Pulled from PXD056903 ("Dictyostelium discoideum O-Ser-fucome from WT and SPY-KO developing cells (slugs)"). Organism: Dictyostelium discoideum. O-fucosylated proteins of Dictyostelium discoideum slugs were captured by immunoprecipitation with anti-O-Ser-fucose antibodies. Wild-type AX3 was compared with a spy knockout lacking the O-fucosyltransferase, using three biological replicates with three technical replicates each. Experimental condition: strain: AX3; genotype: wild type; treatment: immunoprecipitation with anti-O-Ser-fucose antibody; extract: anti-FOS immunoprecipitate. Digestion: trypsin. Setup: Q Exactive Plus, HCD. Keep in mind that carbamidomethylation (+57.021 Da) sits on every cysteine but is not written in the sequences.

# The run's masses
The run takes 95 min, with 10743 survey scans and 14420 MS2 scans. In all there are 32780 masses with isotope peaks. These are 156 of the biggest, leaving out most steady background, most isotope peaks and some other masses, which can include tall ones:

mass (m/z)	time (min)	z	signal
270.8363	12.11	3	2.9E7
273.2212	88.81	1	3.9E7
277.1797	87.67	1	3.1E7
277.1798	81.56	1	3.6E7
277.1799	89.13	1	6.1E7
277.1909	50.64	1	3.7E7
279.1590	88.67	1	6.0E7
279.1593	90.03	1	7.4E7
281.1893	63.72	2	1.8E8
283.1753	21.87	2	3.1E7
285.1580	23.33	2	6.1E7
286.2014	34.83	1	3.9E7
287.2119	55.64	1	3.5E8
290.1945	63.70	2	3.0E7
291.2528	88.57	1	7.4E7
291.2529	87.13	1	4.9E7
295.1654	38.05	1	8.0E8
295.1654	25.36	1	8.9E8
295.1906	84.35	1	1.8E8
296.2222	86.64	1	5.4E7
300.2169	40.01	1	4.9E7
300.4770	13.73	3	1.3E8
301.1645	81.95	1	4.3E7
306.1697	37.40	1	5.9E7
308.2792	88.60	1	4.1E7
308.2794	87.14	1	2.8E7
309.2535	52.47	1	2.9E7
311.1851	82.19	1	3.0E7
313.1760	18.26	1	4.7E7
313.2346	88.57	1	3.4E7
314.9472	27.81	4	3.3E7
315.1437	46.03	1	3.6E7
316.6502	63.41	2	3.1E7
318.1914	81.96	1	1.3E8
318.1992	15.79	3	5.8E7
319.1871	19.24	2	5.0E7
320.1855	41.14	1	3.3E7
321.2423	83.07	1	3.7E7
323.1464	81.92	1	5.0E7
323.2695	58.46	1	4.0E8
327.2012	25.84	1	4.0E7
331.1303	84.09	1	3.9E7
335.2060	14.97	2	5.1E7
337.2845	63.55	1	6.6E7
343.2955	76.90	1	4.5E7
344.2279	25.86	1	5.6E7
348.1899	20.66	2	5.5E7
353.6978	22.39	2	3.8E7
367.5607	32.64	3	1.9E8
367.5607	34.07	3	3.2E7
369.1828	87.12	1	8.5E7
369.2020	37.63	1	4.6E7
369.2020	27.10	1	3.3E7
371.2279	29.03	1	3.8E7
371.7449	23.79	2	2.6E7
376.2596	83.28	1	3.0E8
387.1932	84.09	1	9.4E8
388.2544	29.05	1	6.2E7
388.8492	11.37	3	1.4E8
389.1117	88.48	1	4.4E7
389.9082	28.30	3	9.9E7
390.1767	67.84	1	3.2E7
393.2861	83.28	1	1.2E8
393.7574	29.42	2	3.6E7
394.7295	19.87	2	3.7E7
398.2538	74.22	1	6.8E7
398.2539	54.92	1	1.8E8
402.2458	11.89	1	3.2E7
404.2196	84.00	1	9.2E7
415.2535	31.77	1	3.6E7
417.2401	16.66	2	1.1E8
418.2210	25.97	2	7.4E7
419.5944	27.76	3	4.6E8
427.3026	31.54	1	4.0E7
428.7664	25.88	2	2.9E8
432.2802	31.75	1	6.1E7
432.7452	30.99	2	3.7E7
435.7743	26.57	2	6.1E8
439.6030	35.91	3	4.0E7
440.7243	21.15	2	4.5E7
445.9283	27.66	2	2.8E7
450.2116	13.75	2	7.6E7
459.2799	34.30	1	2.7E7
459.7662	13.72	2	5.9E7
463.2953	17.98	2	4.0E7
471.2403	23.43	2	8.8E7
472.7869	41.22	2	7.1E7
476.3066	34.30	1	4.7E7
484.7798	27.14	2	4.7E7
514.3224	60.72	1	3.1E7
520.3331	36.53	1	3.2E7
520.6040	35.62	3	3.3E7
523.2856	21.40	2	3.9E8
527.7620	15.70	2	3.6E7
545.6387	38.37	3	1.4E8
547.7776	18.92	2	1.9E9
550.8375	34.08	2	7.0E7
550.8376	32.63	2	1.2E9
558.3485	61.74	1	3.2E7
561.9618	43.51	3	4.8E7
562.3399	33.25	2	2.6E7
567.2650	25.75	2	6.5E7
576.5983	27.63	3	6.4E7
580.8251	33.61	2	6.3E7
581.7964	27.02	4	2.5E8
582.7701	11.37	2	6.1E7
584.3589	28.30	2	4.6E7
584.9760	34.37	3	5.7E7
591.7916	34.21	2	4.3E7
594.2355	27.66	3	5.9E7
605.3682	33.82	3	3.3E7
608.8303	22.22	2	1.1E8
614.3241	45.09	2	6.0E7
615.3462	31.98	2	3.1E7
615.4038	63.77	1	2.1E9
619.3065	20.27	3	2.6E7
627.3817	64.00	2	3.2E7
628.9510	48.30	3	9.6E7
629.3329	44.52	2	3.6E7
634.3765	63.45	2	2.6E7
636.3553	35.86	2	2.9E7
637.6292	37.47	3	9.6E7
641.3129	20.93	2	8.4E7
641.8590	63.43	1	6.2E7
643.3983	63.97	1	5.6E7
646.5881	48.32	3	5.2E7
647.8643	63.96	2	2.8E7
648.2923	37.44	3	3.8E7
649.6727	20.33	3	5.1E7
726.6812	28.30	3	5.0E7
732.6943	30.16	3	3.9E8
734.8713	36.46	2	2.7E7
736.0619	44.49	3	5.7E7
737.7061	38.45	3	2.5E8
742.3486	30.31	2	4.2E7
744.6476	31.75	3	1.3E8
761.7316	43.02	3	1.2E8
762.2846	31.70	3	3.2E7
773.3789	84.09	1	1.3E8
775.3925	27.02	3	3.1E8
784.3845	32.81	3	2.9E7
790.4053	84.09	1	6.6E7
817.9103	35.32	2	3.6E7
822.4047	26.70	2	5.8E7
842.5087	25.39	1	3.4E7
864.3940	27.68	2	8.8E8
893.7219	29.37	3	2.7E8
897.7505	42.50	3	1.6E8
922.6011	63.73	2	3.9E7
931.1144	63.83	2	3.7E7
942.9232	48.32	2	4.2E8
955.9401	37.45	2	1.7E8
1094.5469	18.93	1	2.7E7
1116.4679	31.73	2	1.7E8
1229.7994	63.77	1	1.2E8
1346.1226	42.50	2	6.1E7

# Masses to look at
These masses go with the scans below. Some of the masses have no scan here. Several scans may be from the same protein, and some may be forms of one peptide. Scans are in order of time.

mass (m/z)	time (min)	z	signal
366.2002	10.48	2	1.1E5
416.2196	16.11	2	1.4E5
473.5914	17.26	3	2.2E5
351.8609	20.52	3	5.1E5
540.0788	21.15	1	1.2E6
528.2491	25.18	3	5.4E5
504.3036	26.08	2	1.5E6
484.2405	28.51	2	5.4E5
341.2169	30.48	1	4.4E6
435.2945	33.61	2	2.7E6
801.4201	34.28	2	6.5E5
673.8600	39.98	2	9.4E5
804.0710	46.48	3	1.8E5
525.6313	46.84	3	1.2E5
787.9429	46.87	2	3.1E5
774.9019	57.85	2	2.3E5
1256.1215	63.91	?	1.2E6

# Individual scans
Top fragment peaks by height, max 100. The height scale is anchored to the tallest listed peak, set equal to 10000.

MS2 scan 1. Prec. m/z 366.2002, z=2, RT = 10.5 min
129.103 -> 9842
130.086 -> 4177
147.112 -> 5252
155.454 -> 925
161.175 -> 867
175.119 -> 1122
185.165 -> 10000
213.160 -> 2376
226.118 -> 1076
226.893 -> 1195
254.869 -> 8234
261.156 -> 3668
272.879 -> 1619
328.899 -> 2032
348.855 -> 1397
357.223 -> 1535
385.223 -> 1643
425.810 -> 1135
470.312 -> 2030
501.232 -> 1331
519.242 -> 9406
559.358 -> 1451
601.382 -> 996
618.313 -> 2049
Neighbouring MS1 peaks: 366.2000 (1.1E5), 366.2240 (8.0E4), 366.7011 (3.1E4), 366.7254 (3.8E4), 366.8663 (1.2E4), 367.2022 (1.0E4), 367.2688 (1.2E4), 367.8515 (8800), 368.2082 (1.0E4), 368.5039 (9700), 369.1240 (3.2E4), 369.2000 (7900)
Possible peptides: {"LVGDEAK": "toss-up"}
From: Heat shock 70-related protein 5 (DDB_G0285709, Q54MR6), if the peptide is right
Peak annotations:
mz,ion
147.112,y1+
519.242,y5+
618.313,y6+
213.160,b2+
129.103,y1-H2O+
130.086,y1-NH3+
501.232,y5-H2O+
185.165,a2+

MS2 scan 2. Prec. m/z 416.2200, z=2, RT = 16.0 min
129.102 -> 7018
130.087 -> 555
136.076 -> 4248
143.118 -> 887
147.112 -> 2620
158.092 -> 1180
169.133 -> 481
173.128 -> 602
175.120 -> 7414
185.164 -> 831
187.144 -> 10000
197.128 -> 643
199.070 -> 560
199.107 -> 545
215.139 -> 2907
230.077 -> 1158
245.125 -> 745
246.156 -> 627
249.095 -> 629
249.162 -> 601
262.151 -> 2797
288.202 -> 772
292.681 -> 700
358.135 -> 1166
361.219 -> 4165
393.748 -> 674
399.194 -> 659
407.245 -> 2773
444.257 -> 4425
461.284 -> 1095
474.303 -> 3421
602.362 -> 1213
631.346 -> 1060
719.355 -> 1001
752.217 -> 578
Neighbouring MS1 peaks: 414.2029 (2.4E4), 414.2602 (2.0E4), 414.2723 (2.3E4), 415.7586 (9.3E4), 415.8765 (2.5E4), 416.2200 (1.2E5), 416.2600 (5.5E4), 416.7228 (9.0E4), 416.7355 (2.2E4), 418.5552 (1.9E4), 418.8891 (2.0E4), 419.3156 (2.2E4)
Possible peptides: {"DNQLVSR": "near certain"}
From: Heat shock 70-related protein 5 (DDB_G0285709, Q54MR6)
Peak annotations:
mz,ion
175.120,y1+
262.151,y2+
361.219,y3+
474.303,y4+
602.362,y5+
230.077,b2+
358.135,b3+
158.092,y1-NH3+
245.125,y2-NH3+
292.681,y5-H2O++

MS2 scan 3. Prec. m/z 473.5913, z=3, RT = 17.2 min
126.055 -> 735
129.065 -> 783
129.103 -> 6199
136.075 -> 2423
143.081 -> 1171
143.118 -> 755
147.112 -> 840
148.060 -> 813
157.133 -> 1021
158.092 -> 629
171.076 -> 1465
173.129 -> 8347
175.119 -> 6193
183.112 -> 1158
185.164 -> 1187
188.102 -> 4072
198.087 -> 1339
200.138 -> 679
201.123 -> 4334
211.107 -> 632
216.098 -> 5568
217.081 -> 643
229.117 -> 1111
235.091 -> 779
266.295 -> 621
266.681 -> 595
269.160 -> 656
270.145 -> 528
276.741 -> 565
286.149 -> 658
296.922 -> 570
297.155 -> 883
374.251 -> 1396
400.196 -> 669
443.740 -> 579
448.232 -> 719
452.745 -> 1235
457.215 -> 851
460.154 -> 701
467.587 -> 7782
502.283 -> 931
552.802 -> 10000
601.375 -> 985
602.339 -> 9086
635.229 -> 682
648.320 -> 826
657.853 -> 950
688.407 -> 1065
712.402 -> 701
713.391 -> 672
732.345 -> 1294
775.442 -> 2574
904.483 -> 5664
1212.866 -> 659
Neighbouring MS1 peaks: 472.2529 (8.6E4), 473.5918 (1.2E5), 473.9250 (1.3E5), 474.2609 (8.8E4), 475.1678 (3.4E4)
Possible peptides: {"NTVTVESSQVAKR": "near certain"}
From: Large ribosomal subunit protein eL27 (rpl27, Q55BE6)
Peak annotations:
mz,ion
175.119,y1+
374.251,y3+
601.375,y5+
688.407,y6+
775.442,y7+
904.483,y8+
452.745,y8++
502.283,y9++
552.802,y10++
602.339,y11++
216.098,b2+
158.092,y1-NH3+
443.740,y8-H2O++
198.087,b2-H2O+
297.155,b3-H2O+
188.102,a2+
467.587,parent-H2O+++
173.129,internal-TV-CO
183.112,internal-TV-H2O
200.138,internal-AK
201.123,internal-TV
211.107,internal-VE-H2O
217.081,internal-ES
229.117,internal-VE

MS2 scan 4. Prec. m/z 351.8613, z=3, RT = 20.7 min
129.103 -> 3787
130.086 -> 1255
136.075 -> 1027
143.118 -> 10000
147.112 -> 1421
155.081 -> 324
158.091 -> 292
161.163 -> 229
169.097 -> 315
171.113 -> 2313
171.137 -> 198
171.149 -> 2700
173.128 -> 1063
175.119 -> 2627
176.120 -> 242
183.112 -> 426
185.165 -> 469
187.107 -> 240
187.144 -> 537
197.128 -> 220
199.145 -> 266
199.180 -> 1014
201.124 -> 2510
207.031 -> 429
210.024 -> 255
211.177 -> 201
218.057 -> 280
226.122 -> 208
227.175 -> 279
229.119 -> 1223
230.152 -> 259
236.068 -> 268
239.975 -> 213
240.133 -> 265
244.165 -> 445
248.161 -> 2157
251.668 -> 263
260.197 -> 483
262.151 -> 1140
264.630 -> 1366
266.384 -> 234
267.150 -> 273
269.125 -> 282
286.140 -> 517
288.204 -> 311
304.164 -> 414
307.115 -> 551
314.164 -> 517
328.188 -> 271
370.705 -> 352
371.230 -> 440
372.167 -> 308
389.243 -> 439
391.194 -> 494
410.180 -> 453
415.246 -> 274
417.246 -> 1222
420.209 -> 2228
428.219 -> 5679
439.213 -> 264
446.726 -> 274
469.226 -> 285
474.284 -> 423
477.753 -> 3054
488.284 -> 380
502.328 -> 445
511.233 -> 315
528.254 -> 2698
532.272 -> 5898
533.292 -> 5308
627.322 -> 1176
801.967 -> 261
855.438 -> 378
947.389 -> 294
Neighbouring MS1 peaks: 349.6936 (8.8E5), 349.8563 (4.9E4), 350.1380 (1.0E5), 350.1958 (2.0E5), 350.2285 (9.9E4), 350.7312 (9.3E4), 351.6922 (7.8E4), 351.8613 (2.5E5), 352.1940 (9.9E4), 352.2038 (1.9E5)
Possible peptides: {"VVDLVHESR": "near certain"}
From: Probable NADH dehydrogenase [ubiquinone] 1 alpha subcomplex subunit 5 (ndufa5, Q559Z4)
Peak annotations:
mz,ion
175.119,y1+
262.151,y2+
391.194,y3+
528.254,y4+
264.630,y4++
627.322,y5+
314.164,y5++
370.705,y6++
855.438,y7+
428.219,y7++
477.753,y8++
199.145,b2+
158.091,y1-NH3+
511.233,y4-NH3+
171.149,a2+
328.188,internal-VDL
176.120,y1+ 13C

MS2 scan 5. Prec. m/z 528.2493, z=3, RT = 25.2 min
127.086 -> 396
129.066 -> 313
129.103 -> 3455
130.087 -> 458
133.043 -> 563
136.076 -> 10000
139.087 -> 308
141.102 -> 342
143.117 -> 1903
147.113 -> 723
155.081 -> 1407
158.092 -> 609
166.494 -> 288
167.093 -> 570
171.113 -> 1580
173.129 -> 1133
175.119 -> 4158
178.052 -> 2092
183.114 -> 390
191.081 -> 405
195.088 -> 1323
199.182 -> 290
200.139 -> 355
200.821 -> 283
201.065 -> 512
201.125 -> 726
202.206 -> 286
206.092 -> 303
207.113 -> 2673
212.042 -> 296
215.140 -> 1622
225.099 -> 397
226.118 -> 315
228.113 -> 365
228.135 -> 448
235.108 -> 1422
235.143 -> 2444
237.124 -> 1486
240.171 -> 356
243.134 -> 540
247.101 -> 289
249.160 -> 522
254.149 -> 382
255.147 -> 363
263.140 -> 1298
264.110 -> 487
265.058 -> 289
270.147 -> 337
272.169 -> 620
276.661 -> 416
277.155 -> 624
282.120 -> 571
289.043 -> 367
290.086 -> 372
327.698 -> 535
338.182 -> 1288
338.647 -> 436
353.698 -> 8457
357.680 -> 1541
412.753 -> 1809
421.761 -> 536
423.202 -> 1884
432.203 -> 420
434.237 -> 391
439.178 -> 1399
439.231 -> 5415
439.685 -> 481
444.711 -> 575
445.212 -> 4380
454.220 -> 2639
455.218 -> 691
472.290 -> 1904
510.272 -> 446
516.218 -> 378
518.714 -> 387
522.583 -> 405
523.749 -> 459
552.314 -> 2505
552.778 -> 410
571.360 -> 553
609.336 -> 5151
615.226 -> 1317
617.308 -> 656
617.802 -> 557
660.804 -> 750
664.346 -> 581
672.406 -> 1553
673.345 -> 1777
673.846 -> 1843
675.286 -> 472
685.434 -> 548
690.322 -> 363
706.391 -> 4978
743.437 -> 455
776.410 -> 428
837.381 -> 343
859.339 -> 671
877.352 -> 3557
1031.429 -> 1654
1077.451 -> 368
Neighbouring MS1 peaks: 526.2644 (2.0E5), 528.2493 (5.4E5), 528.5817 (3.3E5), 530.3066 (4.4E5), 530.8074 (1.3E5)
Possible peptides: {"YVGHSMSDPGITYR": "near certain"}
From: Pyruvate dehydrogenase E1 component subunit alpha, mitochondrial (pdhA, Q54C70)
Peak annotations:
mz,ion
175.119,y1+
338.182,y2+
439.231,y3+
552.314,y4+
276.661,y4++
609.336,y5+
706.391,y6+
353.698,y6++
660.804,y12++
263.140,b2+
877.352,b8+
439.178,b8++
1031.429,b10+
516.218,b10++
158.092,y1-NH3+
859.339,b8-H2O+
235.143,a2+
127.086,internal-PG-CO
143.117,internal-GI-CO
155.081,internal-PG
167.093,internal-GH-CO
171.113,internal-GI
195.088,internal-GH
215.140,internal-IT
225.099,internal-HS
264.110,internal-GHS-H2O
282.120,internal-GHS
136.076,imm(Y)

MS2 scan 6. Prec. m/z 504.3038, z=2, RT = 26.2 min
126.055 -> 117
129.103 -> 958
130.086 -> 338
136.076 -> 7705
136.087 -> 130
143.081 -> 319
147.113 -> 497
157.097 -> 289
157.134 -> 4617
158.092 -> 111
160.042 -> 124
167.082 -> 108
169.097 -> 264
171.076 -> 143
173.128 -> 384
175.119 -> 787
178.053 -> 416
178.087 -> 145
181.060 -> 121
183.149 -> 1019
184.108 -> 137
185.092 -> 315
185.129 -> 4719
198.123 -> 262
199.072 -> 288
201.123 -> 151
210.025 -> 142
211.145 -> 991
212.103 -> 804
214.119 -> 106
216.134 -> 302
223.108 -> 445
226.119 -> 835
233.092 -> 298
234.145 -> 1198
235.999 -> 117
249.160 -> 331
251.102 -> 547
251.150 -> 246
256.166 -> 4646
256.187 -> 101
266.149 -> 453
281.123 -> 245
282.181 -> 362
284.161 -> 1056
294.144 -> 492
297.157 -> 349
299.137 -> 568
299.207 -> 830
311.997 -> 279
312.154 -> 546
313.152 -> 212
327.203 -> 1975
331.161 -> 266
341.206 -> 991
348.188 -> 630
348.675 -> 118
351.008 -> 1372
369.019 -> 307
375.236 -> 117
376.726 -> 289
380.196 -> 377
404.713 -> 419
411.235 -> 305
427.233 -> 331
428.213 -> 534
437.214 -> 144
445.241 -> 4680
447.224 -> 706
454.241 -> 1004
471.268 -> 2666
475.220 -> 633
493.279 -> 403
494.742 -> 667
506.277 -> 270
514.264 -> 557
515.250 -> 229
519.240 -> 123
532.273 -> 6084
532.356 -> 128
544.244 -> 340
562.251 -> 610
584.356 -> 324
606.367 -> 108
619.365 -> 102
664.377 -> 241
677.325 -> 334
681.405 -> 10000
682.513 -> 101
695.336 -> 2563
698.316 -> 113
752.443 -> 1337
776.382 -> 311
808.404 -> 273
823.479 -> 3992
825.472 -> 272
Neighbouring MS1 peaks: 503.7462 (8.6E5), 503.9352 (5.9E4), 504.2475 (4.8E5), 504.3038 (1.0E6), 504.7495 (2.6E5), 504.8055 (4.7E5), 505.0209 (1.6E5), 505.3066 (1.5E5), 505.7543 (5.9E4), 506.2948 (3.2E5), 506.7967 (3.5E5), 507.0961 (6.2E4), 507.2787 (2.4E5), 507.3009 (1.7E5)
Possible peptides: {"AIAAPLPQAR": "near certain"}
From: Pyruvate dehydrogenase E1 component subunit alpha, mitochondrial (pdhA, Q54C70)
Peak annotations:
mz,ion
175.119,y1+
471.268,y4+
584.356,y5+
681.405,y6+
341.206,y6++
752.443,y7+
376.726,y7++
823.479,y8+
185.129,b2+
256.166,b3+
327.203,b4+
158.092,y1-NH3+
454.241,y4-NH3+
664.377,y6-NH3+
157.134,a2+
299.207,a4+
143.081,internal-AA
169.097,internal-AP
183.149,internal-PL-CO
198.123,internal-PQ-CO
211.145,internal-PL
226.119,internal-PQ
282.181,internal-APL
297.157,internal-PQA

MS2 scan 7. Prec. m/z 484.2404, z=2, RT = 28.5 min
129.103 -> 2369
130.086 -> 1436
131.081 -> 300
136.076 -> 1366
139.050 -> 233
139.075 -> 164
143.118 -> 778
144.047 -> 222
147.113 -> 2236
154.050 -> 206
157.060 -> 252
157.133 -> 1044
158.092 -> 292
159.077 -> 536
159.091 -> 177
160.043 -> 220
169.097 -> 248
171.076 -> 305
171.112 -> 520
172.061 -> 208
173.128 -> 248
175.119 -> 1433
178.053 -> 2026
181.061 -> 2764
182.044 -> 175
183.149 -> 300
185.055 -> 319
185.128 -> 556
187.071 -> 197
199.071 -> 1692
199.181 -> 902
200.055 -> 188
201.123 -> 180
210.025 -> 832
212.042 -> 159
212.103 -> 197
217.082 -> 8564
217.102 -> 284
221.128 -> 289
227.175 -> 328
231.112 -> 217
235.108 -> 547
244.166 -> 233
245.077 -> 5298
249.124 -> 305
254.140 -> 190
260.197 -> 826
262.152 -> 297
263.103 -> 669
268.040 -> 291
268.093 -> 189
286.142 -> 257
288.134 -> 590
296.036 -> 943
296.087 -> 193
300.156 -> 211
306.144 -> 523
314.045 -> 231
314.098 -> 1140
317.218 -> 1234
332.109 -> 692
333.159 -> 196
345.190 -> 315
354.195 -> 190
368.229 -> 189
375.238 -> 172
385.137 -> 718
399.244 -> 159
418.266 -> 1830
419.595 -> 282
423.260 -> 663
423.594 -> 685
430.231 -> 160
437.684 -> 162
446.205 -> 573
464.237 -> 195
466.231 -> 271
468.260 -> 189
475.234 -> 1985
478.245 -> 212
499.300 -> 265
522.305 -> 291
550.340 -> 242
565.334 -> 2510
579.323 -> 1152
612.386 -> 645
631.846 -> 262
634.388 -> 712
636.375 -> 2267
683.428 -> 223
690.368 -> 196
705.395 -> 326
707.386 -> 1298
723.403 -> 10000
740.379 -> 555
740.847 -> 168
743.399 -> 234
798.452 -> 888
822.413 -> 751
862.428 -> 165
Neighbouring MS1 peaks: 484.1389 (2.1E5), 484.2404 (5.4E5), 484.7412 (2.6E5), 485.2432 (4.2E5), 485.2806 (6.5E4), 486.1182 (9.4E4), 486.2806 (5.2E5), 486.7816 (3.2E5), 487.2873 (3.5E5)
Possible peptides: {"DESAFTGLK": "near certain"}
From: Large ribosomal subunit protein eL27 (rpl27, Q55BE6)
Peak annotations:
mz,ion
147.113,y1+
260.197,y2+
317.218,y3+
418.266,y4+
565.334,y5+
636.375,y6+
723.403,y7+
245.077,b2+
332.109,b3+
129.103,y1-H2O+
130.086,y1-NH3+
201.123,y4-NH3++
705.395,y7-H2O+
314.098,b3-H2O+
385.137,b4-H2O+
217.082,a2+
475.234,parent-H2O++
131.081,internal-SA-CO
143.118,internal-GL-CO
159.077,internal-SA
171.112,internal-GL
221.128,internal-FT-CO
231.112,internal-FT-H2O
249.124,internal-FT
288.134,internal-SAF-H2O
306.144,internal-SAF

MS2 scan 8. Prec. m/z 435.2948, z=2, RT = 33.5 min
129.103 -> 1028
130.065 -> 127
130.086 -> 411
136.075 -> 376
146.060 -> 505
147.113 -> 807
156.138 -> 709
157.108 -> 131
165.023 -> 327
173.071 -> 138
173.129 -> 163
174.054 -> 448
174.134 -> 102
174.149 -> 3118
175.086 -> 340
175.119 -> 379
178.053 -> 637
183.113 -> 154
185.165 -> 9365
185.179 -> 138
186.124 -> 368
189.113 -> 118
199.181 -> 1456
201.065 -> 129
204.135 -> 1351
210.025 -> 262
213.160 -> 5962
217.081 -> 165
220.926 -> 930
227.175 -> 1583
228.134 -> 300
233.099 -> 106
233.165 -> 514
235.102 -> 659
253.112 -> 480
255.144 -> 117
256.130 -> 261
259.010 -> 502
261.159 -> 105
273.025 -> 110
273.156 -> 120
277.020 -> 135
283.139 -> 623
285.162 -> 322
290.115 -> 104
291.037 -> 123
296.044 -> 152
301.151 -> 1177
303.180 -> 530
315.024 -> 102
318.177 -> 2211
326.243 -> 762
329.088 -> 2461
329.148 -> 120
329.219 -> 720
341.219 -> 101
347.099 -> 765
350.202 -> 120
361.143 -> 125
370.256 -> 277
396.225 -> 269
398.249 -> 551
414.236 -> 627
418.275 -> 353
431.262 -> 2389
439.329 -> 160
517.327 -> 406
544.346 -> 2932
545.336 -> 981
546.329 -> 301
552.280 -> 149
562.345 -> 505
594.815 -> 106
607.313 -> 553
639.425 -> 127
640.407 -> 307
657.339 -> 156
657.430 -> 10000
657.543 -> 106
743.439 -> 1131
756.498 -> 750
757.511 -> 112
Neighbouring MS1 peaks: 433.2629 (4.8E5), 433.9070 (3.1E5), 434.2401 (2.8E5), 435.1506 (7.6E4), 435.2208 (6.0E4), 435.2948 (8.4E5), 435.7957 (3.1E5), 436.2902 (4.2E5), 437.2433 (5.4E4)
Possible peptides: {"LVILLNGK": "near certain"}
From: Large ribosomal subunit protein eL27 (rpl27, Q55BE6)
Peak annotations:
mz,ion
147.113,y1+
204.135,y2+
318.177,y3+
431.262,y4+
544.346,y5+
657.430,y6+
329.219,y6++
756.498,y7+
213.160,b2+
326.243,b3+
439.329,b4+
129.103,y1-H2O+
130.086,y1-NH3+
186.124,y2-H2O+
301.151,y3-NH3+
414.236,y4-NH3+
640.407,y6-NH3+
185.165,a2+
199.181,internal-IL-CO
227.175,internal-IL
228.134,internal-LN
341.219,internal-LLN

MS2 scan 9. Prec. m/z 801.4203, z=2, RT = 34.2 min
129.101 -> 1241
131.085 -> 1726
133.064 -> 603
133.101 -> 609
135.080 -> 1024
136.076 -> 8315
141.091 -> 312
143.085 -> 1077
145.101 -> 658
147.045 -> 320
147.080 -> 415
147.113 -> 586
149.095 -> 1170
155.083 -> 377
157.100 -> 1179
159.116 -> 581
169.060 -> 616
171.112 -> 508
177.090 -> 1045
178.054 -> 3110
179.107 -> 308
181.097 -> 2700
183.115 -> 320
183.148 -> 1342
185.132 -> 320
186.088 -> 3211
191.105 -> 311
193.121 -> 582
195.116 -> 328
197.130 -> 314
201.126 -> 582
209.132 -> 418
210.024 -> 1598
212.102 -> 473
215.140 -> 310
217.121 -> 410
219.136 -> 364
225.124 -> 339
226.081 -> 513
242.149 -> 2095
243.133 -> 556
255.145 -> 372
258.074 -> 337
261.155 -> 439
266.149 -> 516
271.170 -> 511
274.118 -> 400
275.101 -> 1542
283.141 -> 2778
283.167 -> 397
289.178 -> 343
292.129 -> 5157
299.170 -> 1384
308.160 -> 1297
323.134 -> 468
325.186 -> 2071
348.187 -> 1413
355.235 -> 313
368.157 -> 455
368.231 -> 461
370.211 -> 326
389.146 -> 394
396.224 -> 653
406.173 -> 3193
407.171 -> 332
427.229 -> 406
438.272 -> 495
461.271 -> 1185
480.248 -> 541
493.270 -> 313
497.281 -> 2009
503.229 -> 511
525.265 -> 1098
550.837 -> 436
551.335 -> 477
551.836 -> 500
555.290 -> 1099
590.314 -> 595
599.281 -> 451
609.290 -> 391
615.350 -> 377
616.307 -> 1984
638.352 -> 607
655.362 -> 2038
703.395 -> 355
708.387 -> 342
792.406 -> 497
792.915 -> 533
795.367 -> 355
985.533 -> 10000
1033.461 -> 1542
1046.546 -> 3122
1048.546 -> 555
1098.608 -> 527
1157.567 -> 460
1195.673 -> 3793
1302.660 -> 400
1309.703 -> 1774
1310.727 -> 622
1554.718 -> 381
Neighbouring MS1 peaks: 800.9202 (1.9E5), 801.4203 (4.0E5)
Possible peptides: {"YQNPIPGQIEISGGK at M+1": "near certain"}
From: Stromal cell-derived factor 2-like protein (DDB_G0284847, Q54P23)
Peak annotations:
mz,ion
147.113,y1+
261.155,y3+
348.187,y4+
461.271,y5+
590.314,y6+
703.395,y7+
985.533,y10+
493.270,y10++
1098.608,y11+
1195.673,y12+
1309.703,y13+
655.362,y13++
292.129,b2+
406.173,b3+
503.229,b4+
616.307,b5+
129.101,y1-H2O+
274.118,b2-H2O+
275.101,b2-NH3+
389.146,b3-NH3+
599.281,b5-NH3+
792.406,parent-NH3++
186.088,internal-GQ
212.102,internal-NP
215.140,internal-IE-CO
225.124,internal-IE-H2O
242.149,internal-QI
243.133,internal-IE
283.141,internal-PGQ
299.170,internal-GQI
325.186,internal-NPI
396.224,internal-IPGQ
525.265,internal-PGQIE
638.352,internal-PGQIEI
136.076,imm(Y)

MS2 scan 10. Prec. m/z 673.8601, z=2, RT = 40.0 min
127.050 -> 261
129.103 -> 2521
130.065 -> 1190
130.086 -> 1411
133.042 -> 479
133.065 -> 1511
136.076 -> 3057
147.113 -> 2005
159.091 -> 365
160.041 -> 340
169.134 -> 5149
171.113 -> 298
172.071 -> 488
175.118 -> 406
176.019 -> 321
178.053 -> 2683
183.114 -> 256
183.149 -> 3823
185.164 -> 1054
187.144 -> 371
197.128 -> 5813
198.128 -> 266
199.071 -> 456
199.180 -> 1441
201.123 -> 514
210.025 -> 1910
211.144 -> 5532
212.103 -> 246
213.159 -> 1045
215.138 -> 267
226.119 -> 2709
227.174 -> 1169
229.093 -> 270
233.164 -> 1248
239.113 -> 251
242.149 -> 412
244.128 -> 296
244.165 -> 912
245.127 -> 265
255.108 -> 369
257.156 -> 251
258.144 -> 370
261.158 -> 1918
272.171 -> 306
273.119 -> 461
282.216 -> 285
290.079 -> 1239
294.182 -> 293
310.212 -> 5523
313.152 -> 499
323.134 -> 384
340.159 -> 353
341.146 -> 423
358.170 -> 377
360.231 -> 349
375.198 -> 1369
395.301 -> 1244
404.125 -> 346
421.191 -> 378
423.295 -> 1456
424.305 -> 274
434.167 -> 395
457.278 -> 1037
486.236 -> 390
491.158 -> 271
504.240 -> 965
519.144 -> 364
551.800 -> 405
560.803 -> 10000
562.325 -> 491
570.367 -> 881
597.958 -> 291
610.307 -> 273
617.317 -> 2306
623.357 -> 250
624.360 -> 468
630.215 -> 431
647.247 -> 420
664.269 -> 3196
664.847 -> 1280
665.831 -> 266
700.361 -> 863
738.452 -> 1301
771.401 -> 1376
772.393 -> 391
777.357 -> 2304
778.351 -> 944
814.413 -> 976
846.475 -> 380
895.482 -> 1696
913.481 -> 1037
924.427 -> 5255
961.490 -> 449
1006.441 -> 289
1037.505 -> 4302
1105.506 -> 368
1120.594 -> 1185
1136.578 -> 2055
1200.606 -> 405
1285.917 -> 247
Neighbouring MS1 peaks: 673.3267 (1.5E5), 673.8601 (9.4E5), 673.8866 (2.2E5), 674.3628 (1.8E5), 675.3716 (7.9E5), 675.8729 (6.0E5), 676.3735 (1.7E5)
Possible peptides: {"LPVIFICENNK": "near certain"}
From: Pyruvate dehydrogenase E1 component subunit alpha, mitochondrial (pdhA, Q54C70)
Peak annotations:
mz,ion
147.113,y1+
261.158,y2+
375.198,y3+
504.240,y4+
664.269,y5+
777.357,y6+
924.427,y7+
1037.505,y8+
1136.578,y9+
617.317,y10++
211.144,b2+
310.212,b3+
423.295,b4+
570.367,b5+
1200.606,b10+
129.103,y1-H2O+
130.086,y1-NH3+
244.128,y2-NH3+
358.170,y3-NH3+
486.236,y4-H2O+
647.247,y5-NH3+
183.149,a2+
282.216,a3+
395.301,a4+
664.847,parent-H2O++
404.125,internal-CEN
421.191,internal-FIC
457.278,internal-PVIF
133.042,imm(C(cam))

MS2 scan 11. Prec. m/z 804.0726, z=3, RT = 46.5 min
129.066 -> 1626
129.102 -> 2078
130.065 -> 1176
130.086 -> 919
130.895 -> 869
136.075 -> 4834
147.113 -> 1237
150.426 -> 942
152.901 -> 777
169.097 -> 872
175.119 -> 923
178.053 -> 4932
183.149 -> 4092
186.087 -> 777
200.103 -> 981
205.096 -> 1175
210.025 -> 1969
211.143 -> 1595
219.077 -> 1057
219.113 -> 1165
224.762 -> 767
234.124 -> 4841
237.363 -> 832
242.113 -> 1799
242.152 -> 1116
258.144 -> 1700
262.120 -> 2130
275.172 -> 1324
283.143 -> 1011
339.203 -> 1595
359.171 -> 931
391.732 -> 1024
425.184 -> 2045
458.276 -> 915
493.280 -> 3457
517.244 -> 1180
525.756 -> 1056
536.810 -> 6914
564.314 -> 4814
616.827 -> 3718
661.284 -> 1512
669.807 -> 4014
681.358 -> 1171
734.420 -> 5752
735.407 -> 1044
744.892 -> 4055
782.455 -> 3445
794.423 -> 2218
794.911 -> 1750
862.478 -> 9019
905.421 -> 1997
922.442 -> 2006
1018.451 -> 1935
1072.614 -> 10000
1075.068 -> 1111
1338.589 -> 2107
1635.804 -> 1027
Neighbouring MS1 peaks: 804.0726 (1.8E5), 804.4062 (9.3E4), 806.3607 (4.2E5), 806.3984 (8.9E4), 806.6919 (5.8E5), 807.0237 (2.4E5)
Possible peptides: {"NFYGGNGIVGAQCPLGAGIAFAQK": "near certain"}
From: Pyruvate dehydrogenase E1 component subunit alpha, mitochondrial (pdhA, Q54C70)
Peak annotations:
mz,ion
147.113,y1+
275.172,y2+
493.280,y4+
564.314,y5+
339.203,y6++
734.420,y7+
862.478,y9+
1072.614,y11+
536.810,y11++
616.827,y12++
744.892,y15++
794.423,y16++
262.120,b2+
425.184,b3+
922.442,b9+
1338.589,b13+
129.102,y1-H2O+
130.086,y1-NH3+
258.144,y2-NH3+
905.421,b9-NH3+
234.124,a2+
129.066,internal-GA
183.149,internal-PL-CO
186.087,internal-GAG
200.103,internal-AQ
211.143,internal-PL
219.113,internal-AF
242.152,internal-LGA
136.075,imm(Y)

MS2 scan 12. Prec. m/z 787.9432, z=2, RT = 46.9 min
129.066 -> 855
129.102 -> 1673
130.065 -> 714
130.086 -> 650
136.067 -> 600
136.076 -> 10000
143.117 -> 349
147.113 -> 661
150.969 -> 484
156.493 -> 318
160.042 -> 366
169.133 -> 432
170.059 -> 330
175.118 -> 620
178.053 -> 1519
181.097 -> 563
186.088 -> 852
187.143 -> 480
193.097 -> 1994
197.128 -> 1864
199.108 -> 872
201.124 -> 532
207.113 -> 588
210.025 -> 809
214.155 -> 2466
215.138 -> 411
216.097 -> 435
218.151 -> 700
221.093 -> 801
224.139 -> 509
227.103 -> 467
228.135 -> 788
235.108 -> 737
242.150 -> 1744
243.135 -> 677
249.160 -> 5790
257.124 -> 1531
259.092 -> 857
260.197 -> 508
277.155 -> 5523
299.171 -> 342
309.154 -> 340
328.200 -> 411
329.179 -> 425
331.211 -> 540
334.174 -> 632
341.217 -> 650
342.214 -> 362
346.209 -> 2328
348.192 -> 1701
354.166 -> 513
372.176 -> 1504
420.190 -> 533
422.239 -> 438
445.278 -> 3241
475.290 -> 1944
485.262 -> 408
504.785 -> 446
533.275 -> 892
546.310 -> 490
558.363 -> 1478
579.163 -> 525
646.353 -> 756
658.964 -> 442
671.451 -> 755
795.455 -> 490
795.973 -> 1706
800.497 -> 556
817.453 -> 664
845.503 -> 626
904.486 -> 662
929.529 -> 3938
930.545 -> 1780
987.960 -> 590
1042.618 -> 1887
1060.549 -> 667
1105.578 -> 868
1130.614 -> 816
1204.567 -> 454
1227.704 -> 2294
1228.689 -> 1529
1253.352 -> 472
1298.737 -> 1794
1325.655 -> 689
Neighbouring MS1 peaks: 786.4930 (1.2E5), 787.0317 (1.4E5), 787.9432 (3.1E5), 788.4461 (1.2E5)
Possible peptides: {"IYAGQIEELIVQAK": "near certain"}
From: Probable NADH dehydrogenase [ubiquinone] 1 alpha subcomplex subunit 5 (ndufa5, Q559Z4)
Peak annotations:
mz,ion
147.113,y1+
218.151,y2+
346.209,y3+
445.278,y4+
558.363,y5+
671.451,y6+
800.497,y7+
929.529,y8+
1042.618,y9+
1227.704,y11+
1298.737,y12+
277.155,b2+
348.192,b3+
533.275,b5+
646.353,b6+
1130.614,b10+
129.102,y1-H2O+
130.086,y1-NH3+
201.124,y2-NH3+
328.200,y3-H2O+
329.179,y3-NH3+
249.160,a2+
129.066,internal-AG
186.088,internal-GQ
207.113,internal-YA-CO
214.155,internal-QI-CO
215.138,internal-IE-CO
228.135,internal-VQ
235.108,internal-YA
242.150,internal-QI
243.135,internal-IE
257.124,internal-AGQ
259.092,internal-EE
299.171,internal-GQI
341.217,internal-IVQ
354.166,internal-IEE-H2O
372.176,internal-IEE
420.190,internal-YAGQ
485.262,internal-IEEL
136.076,imm(Y)

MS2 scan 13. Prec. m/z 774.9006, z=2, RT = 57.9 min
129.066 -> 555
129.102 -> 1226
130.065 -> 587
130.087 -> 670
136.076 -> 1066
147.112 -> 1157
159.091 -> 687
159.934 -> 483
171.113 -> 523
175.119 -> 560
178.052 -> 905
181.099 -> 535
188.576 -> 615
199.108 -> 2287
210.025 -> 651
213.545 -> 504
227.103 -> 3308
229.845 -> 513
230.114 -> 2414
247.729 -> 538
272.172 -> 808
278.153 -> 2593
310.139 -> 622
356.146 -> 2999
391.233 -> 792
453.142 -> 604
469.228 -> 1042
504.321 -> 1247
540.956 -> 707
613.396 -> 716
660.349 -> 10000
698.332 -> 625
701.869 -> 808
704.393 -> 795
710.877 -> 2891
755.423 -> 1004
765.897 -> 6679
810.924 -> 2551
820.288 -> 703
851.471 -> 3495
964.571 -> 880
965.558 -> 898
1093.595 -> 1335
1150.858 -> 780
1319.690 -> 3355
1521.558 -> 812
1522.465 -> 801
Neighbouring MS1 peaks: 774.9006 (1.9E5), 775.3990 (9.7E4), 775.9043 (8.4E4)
Possible peptides: {"GATPEEIFAELLMK": "near certain"}
From: Pyruvate dehydrogenase E1 component subunit alpha, mitochondrial (pdhA, Q54C70)
Peak annotations:
mz,ion
147.112,y1+
278.153,y2+
391.233,y3+
504.321,y4+
704.393,y6+
851.471,y7+
1093.595,y9+
1319.690,y11+
660.349,y11++
710.877,y12++
129.066,b2+
230.114,b3+
698.332,b7+
129.102,y1-H2O+
130.087,y1-NH3+
701.869,y12-H2O++
765.897,parent-H2O++
171.113,internal-TP-CO
181.099,internal-TP-H2O
199.108,internal-TP
227.103,internal-PE
356.146,internal-PEE
469.228,internal-PEEI

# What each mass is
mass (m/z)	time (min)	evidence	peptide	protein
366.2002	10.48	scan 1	LVGDEAK (uncertain)	DDB_G0285709, if the peptide is right
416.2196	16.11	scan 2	DNQLVSR	DDB_G0285709
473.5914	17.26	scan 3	NTVTVESSQVAKR	rpl27
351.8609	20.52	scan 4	VVDLVHESR	ndufa5
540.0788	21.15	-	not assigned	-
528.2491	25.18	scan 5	YVGHSMSDPGITYR	pdhA
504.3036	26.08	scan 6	AIAAPLPQAR	pdhA
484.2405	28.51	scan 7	DESAFTGLK	rpl27
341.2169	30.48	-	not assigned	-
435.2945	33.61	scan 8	LVILLNGK	rpl27
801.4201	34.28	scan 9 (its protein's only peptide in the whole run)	YQNPIPGQIEISGGK at M+1	DDB_G0284847 (rests on one peptide)
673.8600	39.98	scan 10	LPVIFICENNK	pdhA
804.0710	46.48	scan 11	NFYGGNGIVGAQCPLGAGIAFAQK	pdhA
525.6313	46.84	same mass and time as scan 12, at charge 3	IYAGQIEELIVQAK	ndufa5
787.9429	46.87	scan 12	IYAGQIEELIVQAK	ndufa5
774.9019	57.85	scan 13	GATPEEIFAELLMK	pdhA
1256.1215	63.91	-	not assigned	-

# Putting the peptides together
- Scans 3, 7 and 8: 3 peptides of Large ribosomal subunit protein eL27 (rpl27, Q55BE6). These scans cover residues 11-18 and 94-115 of its 144 residues.
- Scans 4 and 12: 2 peptides of Probable NADH dehydrogenase [ubiquinone] 1 alpha subcomplex subunit 5 (ndufa5, Q559Z4). These scans cover residues 73-86 and 91-99 of its 117 residues.
- Scans 5, 6, 10, 11 and 13: 5 peptides of Pyruvate dehydrogenase E1 component subunit alpha, mitochondrial (pdhA, Q54C70). These scans cover residues 119-132, 150-173, 207-217, 280-293 and 344-353 of its 377 residues.